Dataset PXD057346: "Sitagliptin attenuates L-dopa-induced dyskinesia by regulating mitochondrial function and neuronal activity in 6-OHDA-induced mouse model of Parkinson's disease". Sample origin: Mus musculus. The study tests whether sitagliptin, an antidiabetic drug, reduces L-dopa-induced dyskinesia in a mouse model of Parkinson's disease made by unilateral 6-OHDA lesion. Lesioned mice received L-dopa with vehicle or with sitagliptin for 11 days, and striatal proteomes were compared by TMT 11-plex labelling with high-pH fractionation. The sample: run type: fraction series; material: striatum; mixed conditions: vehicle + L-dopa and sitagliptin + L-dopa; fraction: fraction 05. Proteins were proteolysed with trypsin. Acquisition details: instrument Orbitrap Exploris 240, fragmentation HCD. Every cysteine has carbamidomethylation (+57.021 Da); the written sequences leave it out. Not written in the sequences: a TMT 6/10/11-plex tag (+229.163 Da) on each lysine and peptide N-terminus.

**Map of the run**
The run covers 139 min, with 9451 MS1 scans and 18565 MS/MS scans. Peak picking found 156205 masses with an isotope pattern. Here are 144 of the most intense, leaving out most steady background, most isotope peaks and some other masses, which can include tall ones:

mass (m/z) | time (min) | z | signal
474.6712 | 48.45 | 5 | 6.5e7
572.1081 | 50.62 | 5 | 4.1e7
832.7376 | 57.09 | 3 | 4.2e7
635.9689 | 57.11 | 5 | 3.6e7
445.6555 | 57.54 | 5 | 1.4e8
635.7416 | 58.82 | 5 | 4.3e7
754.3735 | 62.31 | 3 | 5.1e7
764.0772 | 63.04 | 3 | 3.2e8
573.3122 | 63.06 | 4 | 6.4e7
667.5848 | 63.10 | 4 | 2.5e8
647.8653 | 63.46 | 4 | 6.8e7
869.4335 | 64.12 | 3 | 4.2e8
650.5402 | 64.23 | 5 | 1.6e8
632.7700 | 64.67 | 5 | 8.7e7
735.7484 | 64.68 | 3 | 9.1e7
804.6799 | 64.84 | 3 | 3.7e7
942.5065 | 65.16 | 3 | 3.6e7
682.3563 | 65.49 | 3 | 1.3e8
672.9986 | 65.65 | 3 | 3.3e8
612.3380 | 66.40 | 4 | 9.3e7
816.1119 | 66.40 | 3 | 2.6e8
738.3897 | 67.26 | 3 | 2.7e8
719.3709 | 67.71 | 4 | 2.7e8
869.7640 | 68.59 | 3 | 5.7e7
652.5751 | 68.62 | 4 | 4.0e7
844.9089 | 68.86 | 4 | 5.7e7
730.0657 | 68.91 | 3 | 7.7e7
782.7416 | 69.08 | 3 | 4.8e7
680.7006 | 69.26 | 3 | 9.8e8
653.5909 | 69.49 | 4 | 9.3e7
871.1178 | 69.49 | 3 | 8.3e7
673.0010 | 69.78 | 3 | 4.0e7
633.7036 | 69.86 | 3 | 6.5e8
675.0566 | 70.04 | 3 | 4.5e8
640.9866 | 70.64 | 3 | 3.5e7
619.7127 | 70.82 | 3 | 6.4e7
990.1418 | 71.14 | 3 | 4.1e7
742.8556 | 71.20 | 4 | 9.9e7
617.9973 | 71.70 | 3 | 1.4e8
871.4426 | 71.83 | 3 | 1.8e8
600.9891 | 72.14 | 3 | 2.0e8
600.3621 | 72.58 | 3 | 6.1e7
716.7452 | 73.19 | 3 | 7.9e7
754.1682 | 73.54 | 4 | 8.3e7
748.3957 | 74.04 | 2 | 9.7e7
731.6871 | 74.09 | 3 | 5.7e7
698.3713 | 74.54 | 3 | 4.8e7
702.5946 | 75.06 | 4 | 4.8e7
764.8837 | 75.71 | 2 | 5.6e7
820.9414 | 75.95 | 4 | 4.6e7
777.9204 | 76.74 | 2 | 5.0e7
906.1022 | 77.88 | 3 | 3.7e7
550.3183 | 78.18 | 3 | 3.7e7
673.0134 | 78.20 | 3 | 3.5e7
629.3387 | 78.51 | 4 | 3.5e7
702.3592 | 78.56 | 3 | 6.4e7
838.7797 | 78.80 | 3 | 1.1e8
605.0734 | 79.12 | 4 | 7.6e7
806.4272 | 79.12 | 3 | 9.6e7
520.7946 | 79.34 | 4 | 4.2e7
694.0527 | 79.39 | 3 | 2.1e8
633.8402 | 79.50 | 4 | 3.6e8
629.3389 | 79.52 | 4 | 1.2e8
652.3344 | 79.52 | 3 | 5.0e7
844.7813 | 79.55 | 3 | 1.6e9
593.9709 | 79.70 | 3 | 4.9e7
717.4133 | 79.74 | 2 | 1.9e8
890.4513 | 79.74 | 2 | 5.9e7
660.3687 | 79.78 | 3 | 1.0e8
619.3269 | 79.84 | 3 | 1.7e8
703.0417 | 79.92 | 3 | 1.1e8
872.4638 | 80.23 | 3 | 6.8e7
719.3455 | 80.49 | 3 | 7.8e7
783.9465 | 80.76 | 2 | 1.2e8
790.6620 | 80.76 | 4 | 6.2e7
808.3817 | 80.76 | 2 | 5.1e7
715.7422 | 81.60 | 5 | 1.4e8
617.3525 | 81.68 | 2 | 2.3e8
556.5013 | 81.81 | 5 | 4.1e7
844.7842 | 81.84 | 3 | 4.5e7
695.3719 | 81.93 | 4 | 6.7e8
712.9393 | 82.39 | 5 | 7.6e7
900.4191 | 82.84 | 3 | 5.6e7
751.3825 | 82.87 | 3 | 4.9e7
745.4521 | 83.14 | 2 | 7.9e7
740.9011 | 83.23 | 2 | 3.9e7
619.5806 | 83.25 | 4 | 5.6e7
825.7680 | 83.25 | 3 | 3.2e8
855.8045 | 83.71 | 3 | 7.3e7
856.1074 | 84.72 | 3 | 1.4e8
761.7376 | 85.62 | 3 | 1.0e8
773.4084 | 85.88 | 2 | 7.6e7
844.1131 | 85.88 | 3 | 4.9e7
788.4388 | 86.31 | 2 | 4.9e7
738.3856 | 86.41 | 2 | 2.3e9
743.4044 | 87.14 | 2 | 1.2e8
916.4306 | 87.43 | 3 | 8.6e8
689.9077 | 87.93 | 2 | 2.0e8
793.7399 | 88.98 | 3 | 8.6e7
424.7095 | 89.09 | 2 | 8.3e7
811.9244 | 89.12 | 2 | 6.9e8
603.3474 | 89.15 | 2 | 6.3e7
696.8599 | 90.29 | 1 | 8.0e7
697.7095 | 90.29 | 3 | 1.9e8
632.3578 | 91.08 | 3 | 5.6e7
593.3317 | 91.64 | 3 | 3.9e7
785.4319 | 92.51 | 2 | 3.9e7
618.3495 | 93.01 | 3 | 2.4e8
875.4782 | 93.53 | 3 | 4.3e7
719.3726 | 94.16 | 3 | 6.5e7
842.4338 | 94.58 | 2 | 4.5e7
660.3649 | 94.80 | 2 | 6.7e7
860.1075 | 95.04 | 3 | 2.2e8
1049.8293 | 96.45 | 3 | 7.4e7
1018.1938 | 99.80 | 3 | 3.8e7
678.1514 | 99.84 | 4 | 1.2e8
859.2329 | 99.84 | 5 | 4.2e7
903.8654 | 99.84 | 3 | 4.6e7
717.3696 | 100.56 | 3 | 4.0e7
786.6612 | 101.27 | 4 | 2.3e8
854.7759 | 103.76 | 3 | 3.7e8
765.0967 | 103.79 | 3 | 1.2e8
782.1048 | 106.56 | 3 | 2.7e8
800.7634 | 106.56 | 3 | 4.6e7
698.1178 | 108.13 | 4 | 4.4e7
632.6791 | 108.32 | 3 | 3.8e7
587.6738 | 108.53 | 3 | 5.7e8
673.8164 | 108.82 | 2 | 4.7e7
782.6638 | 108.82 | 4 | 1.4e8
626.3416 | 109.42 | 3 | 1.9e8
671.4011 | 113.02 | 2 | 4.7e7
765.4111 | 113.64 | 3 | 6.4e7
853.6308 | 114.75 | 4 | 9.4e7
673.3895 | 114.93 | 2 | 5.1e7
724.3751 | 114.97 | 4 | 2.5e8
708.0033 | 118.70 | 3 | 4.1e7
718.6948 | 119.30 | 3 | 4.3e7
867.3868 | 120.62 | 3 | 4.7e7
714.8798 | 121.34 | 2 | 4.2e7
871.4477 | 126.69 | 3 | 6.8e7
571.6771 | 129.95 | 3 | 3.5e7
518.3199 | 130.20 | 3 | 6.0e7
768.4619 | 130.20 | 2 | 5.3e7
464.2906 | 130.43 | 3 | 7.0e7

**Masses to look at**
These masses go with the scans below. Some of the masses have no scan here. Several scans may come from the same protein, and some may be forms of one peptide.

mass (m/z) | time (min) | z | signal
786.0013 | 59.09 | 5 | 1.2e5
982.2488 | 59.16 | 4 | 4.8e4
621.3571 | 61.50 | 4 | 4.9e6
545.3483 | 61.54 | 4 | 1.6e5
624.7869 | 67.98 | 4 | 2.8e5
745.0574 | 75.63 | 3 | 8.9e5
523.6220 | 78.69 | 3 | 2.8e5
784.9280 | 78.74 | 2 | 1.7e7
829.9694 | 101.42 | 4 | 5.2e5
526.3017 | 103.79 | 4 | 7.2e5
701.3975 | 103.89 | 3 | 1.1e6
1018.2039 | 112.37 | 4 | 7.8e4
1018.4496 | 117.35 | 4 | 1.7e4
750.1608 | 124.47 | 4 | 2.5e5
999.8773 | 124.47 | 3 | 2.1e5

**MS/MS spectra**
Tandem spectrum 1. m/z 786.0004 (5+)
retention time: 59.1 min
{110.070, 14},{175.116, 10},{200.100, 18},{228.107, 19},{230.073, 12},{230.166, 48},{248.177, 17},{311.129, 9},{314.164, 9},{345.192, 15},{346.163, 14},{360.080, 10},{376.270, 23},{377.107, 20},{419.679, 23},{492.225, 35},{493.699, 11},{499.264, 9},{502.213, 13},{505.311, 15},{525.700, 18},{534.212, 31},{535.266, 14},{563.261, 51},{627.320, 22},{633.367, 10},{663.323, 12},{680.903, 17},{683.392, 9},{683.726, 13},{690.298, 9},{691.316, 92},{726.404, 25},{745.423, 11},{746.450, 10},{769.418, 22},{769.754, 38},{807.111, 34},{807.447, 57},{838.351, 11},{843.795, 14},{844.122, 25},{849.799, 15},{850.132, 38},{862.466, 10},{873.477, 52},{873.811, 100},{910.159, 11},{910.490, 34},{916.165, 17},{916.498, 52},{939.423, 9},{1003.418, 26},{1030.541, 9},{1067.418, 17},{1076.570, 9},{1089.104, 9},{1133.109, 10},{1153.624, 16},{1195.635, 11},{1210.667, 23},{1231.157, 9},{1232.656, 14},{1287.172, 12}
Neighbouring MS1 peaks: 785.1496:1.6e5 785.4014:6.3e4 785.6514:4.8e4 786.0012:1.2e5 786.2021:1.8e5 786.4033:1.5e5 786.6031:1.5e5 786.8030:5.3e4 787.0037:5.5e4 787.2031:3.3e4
Ranking: {"DM(+15.99)AQM(+15.99)NDLQAQIEESNKEKQELQEK": 0.99}
Peak annotations:
- 376.270: y1
- 505.311: y2
- 633.367: y3
- 746.450: y4
- 680.903: y7²⁺
- 745.423: y8²⁺
- 683.392: y11³⁺
- 1089.104: y12²⁺
- 726.404: y12³⁺
- 1153.624: y13²⁺
- 769.418: y13³⁺
- 807.111: y14³⁺
- 849.799: y15³⁺
- 873.477: y16³⁺
- 916.165: y17³⁺
- 345.192: b1
- 492.225: b2
- 563.261: b3
- 691.316: b4
- 838.351: b5
- 1067.418: b7
- 499.264: b3-CH4SO
- 627.320: b4-CH4SO
- 1003.418: b7-CH4SO
- 535.266: a3
- 663.323: a4
- 377.107: internal M(+15.99)ND
- 230.166: cleaved tag
- 683.726: y11³⁺+i
- 769.754: y13³⁺+i
- 807.447: y14³⁺+i
- 850.132: y15³⁺+i
- 873.811: y16³⁺+i
- 916.498: y17³⁺+i

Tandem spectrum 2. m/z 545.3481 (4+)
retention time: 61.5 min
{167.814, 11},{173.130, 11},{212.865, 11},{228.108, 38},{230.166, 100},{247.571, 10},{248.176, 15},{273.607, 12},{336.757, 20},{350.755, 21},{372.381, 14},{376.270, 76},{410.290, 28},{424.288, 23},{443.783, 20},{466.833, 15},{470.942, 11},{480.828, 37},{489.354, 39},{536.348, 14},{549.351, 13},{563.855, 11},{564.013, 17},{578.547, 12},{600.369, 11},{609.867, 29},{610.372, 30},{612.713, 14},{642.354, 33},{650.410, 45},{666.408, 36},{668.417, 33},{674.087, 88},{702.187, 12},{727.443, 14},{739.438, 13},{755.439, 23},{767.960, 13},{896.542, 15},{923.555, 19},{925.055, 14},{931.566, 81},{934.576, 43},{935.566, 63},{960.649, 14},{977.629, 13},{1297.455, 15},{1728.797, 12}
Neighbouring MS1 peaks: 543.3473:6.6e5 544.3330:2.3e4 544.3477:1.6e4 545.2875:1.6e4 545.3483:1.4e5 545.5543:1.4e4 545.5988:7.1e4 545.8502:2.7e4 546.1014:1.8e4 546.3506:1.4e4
Ranking: {"LKFLEENKIK": 0.99}
Peak annotations:
- 376.270: y1
- 489.354: y2
- 666.408: y7²⁺
- 612.713: y9³⁺
- 350.755: b2²⁺
- 424.288: b3²⁺
- 960.649: b4
- 480.828: b4²⁺
- 609.867: b6²⁺
- 564.013: b8³⁺
- 536.348: b5-H2O²⁺
- 230.166: cleaved tag
- 610.372: b6²⁺+i

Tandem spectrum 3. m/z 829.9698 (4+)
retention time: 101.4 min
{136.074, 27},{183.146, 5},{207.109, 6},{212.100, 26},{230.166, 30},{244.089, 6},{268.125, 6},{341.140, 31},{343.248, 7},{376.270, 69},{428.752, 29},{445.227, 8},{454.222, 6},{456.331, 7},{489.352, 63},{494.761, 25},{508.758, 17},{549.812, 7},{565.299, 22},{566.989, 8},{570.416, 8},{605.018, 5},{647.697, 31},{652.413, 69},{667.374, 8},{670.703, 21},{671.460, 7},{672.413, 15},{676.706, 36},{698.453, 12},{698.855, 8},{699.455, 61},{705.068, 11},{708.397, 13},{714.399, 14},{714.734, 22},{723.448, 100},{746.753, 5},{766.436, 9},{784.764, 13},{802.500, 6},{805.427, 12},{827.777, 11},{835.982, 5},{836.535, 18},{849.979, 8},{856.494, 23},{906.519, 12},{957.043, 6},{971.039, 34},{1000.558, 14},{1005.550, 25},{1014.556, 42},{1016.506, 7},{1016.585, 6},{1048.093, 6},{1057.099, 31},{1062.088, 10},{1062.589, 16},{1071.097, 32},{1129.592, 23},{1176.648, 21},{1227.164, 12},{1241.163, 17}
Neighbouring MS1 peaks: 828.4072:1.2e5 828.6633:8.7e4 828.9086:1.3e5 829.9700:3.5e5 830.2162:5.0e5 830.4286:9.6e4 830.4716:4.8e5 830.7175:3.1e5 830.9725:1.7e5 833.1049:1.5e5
Ranking: {"LRELDLEENKLESLPNEIAYLK": 0.99}
Peak annotations:
- 376.270: y1
- 489.352: y2
- 652.413: y3
- 723.448: y4
- 836.535: y5
- 343.248: b1
- 856.494: b5
- 428.752: b5²⁺
- 549.812: b7²⁺
- 849.979: b10²⁺
- 566.989: b10³⁺
- 906.519: b11²⁺
- 971.039: b12²⁺
- 647.697: b12³⁺
- 1014.556: b13²⁺
- 676.706: b13³⁺
- 1071.097: b14²⁺
- 714.399: b14³⁺
- 746.753: b15³⁺
- 1176.648: b16²⁺
- 784.764: b16³⁺
- 1241.163: b17²⁺
- 827.777: b17³⁺
- 1062.589: y7-NH3
- 1005.550: b13-H2O²⁺
- 1062.088: b14-H2O²⁺
- 212.100: internal PN
- 244.089: internal EN
- 341.140: internal PNE
- 454.222: internal LPNE
- 136.074: immonium Y
- 230.166: cleaved tag
- 714.734: b14³⁺+i

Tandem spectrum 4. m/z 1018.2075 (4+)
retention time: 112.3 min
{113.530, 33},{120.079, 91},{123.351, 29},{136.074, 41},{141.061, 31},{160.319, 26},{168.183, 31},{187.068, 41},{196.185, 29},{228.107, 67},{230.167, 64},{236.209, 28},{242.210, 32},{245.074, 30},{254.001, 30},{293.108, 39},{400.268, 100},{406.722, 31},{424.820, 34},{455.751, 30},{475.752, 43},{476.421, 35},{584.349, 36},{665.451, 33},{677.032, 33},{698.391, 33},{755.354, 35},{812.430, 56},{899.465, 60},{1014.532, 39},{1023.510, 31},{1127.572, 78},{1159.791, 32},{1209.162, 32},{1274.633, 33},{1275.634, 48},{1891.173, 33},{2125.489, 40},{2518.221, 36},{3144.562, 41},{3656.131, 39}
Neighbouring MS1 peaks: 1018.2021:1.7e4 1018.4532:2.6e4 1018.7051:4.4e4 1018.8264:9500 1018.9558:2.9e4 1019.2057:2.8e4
Ranking: {"GLPSNNSLDFLDEEYEVPDLDGTRAPVNGCCSLEG with an M+1 precursor": 0.45, "GLPSNNSLDFLDEEYEVPDLDGTRAPVN(+0.98)GCCSLEG": 0.15}
The extra dalton could be deamidation or an isotope peak.
Peak annotations for the first candidate:
- 400.268: b2
- 584.349: b4
- 698.391: b5
- 812.430: b6
- 899.465: b7
- 1127.572: b9
- 1274.633: b10
- 187.068: y2-H2O
- 120.079: immonium F
- 136.074: immonium Y
- 230.167: cleaved tag
- 1275.634: b10+i

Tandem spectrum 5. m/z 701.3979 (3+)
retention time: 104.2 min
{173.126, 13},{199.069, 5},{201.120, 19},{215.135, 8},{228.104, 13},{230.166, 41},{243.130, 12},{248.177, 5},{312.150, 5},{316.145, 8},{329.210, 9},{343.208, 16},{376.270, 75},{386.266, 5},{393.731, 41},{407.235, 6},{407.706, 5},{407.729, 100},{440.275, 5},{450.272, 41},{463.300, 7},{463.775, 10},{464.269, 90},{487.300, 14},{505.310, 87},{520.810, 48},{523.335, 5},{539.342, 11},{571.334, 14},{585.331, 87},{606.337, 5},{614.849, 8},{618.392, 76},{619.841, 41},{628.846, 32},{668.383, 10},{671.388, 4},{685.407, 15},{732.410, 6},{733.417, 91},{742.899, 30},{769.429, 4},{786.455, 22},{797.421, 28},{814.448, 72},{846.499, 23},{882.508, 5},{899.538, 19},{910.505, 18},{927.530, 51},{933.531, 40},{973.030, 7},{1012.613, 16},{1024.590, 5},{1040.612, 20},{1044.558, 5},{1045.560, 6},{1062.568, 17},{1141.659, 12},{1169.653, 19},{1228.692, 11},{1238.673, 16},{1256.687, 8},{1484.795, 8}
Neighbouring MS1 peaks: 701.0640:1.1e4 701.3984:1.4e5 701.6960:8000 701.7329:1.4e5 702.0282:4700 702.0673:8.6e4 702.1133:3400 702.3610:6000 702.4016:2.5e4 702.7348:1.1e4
Ranking: {"RAVEELLESLDLEK": 0.99}
Peak annotations:
- 376.270: y1
- 505.310: y2
- 618.392: y3
- 733.417: y4
- 846.499: y5
- 933.531: y6
- 1062.568: y7
- 386.266: b1
- 685.407: b4
- 343.208: b4²⁺
- 814.448: b5
- 407.729: b5²⁺
- 927.530: b6
- 464.269: b6²⁺
- 1040.612: b7
- 520.810: b7²⁺
- 1169.653: b8
- 585.331: b8²⁺
- 1256.687: b9
- 628.846: b9²⁺
- 1484.795: b11
- 742.899: b11²⁺
- 487.300: y2-H2O
- 1044.558: y7-H2O
- 440.275: b2-NH3
- 539.342: b3-NH3
- 668.383: b4-NH3
- 797.421: b5-NH3
- 910.505: b6-NH3
- 1238.673: b9-H2O
- 619.841: b9-H2O²⁺
- 786.455: a5
- 899.538: a6
- 1012.613: a7
- 1141.659: a8
- 1228.692: a9
- 173.126: internal SL-CO
- 201.120: internal SL
- 215.135: internal EL-CO
- 243.130: internal EL
- 316.145: internal SLD
- 230.166: cleaved tag
- 1045.560: y7-H2O+i

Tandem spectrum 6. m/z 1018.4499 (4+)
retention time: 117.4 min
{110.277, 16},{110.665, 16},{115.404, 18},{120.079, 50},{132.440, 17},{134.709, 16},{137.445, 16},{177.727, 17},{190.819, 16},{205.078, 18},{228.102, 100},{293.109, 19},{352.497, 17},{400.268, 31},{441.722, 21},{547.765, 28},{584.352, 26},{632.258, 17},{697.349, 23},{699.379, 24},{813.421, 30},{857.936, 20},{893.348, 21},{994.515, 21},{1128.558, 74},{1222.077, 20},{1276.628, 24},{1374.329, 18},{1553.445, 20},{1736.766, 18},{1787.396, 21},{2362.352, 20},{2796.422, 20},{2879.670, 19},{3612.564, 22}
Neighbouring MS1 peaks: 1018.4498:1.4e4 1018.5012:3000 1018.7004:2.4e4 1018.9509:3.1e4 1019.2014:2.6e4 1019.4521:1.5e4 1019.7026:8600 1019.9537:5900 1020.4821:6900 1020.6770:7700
Ranking: {"GLPSN(+0.98)NSLDFLDEEYEVPDLDGTRAPVN(+0.98)GCCSLEG": 0.50}
Peak annotations:
- 205.078: y2
- 400.268: b2
- 584.352: b4
- 699.379: b5
- 813.421: b6
- 1128.558: b9
- 120.079: immonium F

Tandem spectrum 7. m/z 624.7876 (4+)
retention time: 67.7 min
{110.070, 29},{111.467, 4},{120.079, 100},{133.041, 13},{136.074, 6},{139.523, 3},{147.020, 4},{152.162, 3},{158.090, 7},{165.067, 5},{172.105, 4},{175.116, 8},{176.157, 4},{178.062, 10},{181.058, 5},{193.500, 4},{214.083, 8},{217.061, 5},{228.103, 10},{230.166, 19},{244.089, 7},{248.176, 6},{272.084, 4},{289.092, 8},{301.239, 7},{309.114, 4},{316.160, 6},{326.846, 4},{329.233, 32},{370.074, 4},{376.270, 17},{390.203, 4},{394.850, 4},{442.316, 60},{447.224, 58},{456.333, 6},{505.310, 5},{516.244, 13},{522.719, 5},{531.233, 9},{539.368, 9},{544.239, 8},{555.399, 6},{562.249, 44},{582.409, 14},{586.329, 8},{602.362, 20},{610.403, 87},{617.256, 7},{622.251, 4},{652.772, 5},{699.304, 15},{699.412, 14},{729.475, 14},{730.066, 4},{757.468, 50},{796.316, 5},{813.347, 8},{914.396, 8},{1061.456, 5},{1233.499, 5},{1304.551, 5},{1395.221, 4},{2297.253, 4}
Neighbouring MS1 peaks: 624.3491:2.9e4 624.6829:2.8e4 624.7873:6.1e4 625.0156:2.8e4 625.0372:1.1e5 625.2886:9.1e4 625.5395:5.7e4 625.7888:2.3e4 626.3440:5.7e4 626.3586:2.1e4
Ranking: {"VIPAFM(+15.99)CQAGDFTNHN(+0.98)GTGGR": 0.99}
Peak annotations:
- 175.116: y1
- 390.203: y4
- 447.224: y5
- 562.249: y6
- 699.304: y7
- 813.347: y8
- 914.396: y9
- 1061.456: y10
- 531.233: y10²⁺
- 1233.499: y12
- 617.256: y12²⁺
- 1304.551: y13
- 652.772: y13²⁺
- 329.233: b1
- 442.316: b2
- 539.368: b3
- 610.403: b4
- 757.468: b5
- 158.090: y1-NH3
- 544.239: y6-H2O
- 796.316: y8-NH3
- 522.719: y10-NH3²⁺
- 301.239: a1
- 582.409: a4
- 729.475: a5
- 244.089: internal AGD
- 289.092: internal CQ
- 316.160: internal PAF
- 110.070: immonium H
- 120.079: immonium F
- 133.041: immonium C(cam)
- 230.166: cleaved tag

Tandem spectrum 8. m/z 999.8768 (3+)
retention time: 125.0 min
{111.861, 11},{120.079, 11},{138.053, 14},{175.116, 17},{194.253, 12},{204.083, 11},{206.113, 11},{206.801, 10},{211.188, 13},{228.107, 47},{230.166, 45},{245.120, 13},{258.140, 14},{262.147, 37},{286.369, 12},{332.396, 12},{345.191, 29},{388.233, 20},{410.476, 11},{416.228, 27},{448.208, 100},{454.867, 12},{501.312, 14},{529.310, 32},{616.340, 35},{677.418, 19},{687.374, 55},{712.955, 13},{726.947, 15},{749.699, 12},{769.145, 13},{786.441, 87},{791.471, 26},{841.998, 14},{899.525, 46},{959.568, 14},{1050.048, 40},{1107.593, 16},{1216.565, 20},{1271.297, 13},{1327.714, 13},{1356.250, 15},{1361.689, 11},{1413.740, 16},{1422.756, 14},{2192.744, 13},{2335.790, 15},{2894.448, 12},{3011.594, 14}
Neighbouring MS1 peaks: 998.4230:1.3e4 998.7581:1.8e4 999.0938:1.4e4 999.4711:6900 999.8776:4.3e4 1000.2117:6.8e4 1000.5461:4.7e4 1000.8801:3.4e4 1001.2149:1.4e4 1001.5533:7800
Ranking: {"DALSAVLPKVETVYTYLLDGESR": 0.99}
Peak annotations:
- 175.116: y1
- 262.147: y2
- 448.208: y4
- 1216.565: y10
- 1050.048: y16²⁺
- 345.191: b1
- 416.228: b2
- 529.310: b3
- 616.340: b4
- 687.374: b5
- 786.441: b6
- 899.525: b7
- 677.418: b9²⁺
- 726.947: b10²⁺
- 791.471: b11²⁺
- 841.998: b12²⁺
- 245.120: y2-NH3
- 388.233: a2
- 501.312: a3
- 258.140: internal SAV
- 230.166: cleaved tag

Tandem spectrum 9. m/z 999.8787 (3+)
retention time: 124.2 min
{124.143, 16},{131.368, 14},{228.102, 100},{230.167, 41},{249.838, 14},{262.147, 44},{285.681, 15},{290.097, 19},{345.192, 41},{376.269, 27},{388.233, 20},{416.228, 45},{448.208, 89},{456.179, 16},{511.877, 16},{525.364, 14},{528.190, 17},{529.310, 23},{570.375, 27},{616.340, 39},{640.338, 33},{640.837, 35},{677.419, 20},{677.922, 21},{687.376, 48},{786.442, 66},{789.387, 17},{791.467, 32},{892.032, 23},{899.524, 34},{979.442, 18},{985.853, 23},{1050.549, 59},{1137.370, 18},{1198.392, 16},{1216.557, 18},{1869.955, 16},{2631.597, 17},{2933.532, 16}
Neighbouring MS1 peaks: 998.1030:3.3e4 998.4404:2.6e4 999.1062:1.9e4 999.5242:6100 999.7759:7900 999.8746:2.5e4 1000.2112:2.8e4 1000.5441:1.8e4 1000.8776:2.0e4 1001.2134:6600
The same precursor as scan 8. Shared peaks include scan 8's b5, b6, b7, b9²⁺, b11²⁺, y2, y4 and y10.
Ranking: {"DALSAVLPKVETVYTYLLDGESR": 0.90}
Peak annotations:
- 262.147: y2
- 448.208: y4
- 1216.557: y10
- 345.192: b1
- 416.228: b2
- 529.310: b3
- 616.340: b4
- 687.376: b5
- 786.442: b6
- 899.524: b7
- 677.419: b9²⁺
- 791.467: b11²⁺
- 388.233: a2
- 230.167: cleaved tag
- 677.922: b9²⁺+i

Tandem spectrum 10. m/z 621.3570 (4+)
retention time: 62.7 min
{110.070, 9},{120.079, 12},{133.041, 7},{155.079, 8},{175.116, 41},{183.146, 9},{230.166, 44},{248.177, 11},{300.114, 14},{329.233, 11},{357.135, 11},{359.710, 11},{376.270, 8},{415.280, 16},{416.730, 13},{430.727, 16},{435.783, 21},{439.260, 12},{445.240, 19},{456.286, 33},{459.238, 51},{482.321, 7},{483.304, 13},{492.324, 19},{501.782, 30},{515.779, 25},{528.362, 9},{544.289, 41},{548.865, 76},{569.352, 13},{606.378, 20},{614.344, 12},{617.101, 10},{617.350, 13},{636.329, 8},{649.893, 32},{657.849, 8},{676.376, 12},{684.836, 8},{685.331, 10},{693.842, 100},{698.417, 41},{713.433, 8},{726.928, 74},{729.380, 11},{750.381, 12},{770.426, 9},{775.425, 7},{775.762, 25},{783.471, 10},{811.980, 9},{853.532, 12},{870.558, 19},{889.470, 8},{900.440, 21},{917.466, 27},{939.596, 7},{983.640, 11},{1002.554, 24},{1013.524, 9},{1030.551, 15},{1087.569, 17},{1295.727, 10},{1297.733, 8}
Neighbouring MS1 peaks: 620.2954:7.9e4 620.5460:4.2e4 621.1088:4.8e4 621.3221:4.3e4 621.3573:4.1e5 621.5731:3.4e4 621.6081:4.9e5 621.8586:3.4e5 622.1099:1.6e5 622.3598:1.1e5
Ranking: {"RLSCNGLGPSDLLGKPLAR": 0.99}
Peak annotations:
- 175.116: y1
- 456.286: y4
- 870.558: y6
- 435.783: y6²⁺
- 983.640: y7
- 492.324: y7²⁺
- 548.865: y8²⁺
- 606.378: y9²⁺
- 649.893: y10²⁺
- 698.417: y11²⁺
- 726.928: y12²⁺
- 783.471: y13²⁺
- 811.980: y14²⁺
- 430.727: b5²⁺
- 917.466: b6
- 459.238: b6²⁺
- 1030.551: b7
- 515.779: b7²⁺
- 1087.569: b8
- 544.289: b8²⁺
- 636.329: b10²⁺
- 693.842: b11²⁺
- 750.381: b12²⁺
- 676.376: b15³⁺
- 439.260: y4-NH3
- 853.532: y6-NH3
- 482.321: b2-NH3
- 569.352: b3-NH3
- 729.380: b4-NH3
- 900.440: b6-NH3
- 1013.524: b7-NH3
- 684.836: b11-H2O²⁺
- 685.331: b11-NH3²⁺
- 889.470: a6
- 1002.554: a7
- 617.101: parent-NH3⁴⁺
- 155.079: internal GP
- 300.114: internal PSD
- 357.135: internal GPSD
- 415.280: internal GK
- 528.362: internal LGK
- 133.041: immonium C(cam)
- 230.166: cleaved tag
- 617.350: parent-NH3⁴⁺+i

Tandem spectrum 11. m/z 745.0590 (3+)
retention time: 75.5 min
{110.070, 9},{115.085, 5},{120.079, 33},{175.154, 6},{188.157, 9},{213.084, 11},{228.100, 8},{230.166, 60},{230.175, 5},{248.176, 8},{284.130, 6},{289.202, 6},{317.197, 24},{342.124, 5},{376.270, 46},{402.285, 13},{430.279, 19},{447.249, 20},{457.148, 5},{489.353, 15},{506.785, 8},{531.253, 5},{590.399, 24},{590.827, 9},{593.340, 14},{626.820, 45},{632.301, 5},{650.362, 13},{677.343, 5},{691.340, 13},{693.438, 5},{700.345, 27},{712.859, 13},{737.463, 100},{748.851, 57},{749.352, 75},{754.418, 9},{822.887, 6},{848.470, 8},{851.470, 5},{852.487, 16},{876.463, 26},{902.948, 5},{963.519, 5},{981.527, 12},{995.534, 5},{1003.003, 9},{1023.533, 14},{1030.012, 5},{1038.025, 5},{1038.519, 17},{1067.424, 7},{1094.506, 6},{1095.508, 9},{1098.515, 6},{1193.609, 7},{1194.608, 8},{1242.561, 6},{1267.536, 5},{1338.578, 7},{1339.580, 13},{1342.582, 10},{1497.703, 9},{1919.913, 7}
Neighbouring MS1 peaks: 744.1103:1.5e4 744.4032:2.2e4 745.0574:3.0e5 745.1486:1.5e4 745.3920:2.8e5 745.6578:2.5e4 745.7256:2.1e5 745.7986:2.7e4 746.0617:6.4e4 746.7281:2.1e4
Ranking: {"SIYGSRFPDEN(+0.98)FTLK": 0.99}
Peak annotations:
- 376.270: y1
- 489.353: y2
- 590.399: y3
- 737.463: y4
- 852.487: y5
- 981.527: y6
- 1193.609: y8
- 317.197: b1
- 430.279: b2
- 593.340: b3
- 650.362: b4
- 447.249: b6²⁺
- 626.820: b9²⁺
- 691.340: b10²⁺
- 748.851: b11²⁺
- 963.519: y6-H2O
- 876.463: b6-NH3
- 1023.533: b7-NH3
- 289.202: a1
- 402.285: a2
- 213.084: internal PD
- 342.124: internal PDE
- 457.148: internal PDEN(+0.98)
- 120.079: immonium F
- 230.166: cleaved tag
- 749.352: b11²⁺+i
- 1194.608: y8+i

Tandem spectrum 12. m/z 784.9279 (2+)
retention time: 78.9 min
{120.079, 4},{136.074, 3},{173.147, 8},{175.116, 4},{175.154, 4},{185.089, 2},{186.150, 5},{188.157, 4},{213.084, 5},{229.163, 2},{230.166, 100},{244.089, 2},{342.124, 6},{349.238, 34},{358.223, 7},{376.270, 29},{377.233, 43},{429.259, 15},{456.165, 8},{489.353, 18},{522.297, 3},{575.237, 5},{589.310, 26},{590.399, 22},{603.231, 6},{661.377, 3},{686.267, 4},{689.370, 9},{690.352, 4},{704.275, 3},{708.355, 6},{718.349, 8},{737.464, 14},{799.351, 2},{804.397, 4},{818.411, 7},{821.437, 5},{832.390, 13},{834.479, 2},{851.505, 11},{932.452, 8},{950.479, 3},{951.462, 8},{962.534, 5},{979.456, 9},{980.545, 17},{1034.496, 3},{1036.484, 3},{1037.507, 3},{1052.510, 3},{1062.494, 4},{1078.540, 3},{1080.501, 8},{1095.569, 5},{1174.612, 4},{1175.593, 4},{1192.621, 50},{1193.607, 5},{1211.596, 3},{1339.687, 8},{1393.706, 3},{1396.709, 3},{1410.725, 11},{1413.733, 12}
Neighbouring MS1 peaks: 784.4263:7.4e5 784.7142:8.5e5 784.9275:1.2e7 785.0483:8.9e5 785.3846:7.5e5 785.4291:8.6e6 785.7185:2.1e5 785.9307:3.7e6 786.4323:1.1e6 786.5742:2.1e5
Compared with scan 11, the neutral mass is about 664.31 Da lighter. Recurring here: scan 11's y1, y2, y3 and y4.
Ranking: {"FPDENFTLK": 0.99}
Peak annotations:
- 376.270: y1
- 489.353: y2
- 590.399: y3
- 737.464: y4
- 851.505: y5
- 980.545: y6
- 1095.569: y7
- 1192.621: y8
- 377.233: b1
- 589.310: b3
- 718.349: b4
- 832.390: b5
- 979.456: b6
- 1080.501: b7
- 834.479: y5-NH3
- 962.534: y6-H2O
- 1078.540: y7-NH3
- 1174.612: y8-H2O
- 1062.494: b7-H2O
- 349.238: a1
- 690.352: a4
- 804.397: a5
- 951.462: a6
- 1052.510: a7
- 185.089: internal PD-CO
- 213.084: internal PD
- 244.089: internal EN
- 342.124: internal PDE
- 456.165: internal PDEN
- 603.231: internal PDENF
- 704.275: internal PDENFT
- 120.079: immonium F
- 230.166: cleaved tag
Probable co-eluting peptide: QAPYENLNDQELGEYLAR/3 at m/z 784.72, with y1 175.116, b2 429.259, y4 522.297, b4 689.370, y6 708.355, b5 818.411, y7 821.437, b6 932.452, y8 950.479

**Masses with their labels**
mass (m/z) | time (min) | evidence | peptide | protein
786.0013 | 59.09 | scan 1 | DM(+15.99)AQM(+15.99)NDLQAQIEESNKEKQELQEK | Myo18a
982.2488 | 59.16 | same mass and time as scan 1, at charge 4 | DM(+15.99)AQM(+15.99)NDLQAQIEESNKEKQELQEK | Myo18a
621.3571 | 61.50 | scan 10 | RLSCNGLGPSDLLGKPLAR | Pde2a
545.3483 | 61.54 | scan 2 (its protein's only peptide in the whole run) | LKFLEENKIK | Arfip2 (rests on one peptide)
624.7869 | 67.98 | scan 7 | VIPAFM(+15.99)CQAGDFTNHN(+0.98)GTGGR | Ppif
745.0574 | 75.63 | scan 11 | SIYGSRFPDEN(+0.98)FTLK | Ppif
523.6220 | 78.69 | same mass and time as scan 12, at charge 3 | FPDENFTLK | Ppif
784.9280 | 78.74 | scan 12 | FPDENFTLK | Ppif
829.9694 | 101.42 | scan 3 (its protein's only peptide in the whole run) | LRELDLEENKLESLPNEIAYLK | Shoc2 (rests on one peptide)
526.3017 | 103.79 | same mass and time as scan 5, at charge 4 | RAVEELLESLDLEK | Myo18a
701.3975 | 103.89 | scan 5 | RAVEELLESLDLEK | Myo18a
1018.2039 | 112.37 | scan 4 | GLPSNNSLDFLDEEYEVPDLDGTRAPVNGCCSLEG with an M+1 precursor (only a guess) | Pde2a, if the peptide is right
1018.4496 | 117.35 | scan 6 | GLPSN(+0.98)NSLDFLDEEYEVPDLDGTRAPVN(+0.98)GCCSLEG (uncertain) | Pde2a, if the peptide is right
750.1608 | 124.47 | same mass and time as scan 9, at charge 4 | DALSAVLPKVETVYTYLLDGESR | Pde2a
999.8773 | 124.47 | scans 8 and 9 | DALSAVLPKVETVYTYLLDGESR | Pde2a

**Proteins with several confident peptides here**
- Scans 1 and 5: 2 peptides of Unconventional myosin-XVIIIa (Myo18a, Q9JMH9). These scans cover residues 1143-1156 and 1768-1792 of its 2050 residues.
- Scans 7, 11 and 12: 3 peptides of Peptidyl-prolyl cis-trans isomerase F, mitochondrial (Ppif, Q99KR7). These scans cover residues 97-132 of its 206 residues.
- Scans 8, 9 and 10: 2 peptides of cGMP-dependent 3',5'-cyclic phosphodiesterase (Pde2a, Q922S4). These scans cover residues 67-89 and 114-132 of its 939 residues. Scans 4 and 6 may belong here too.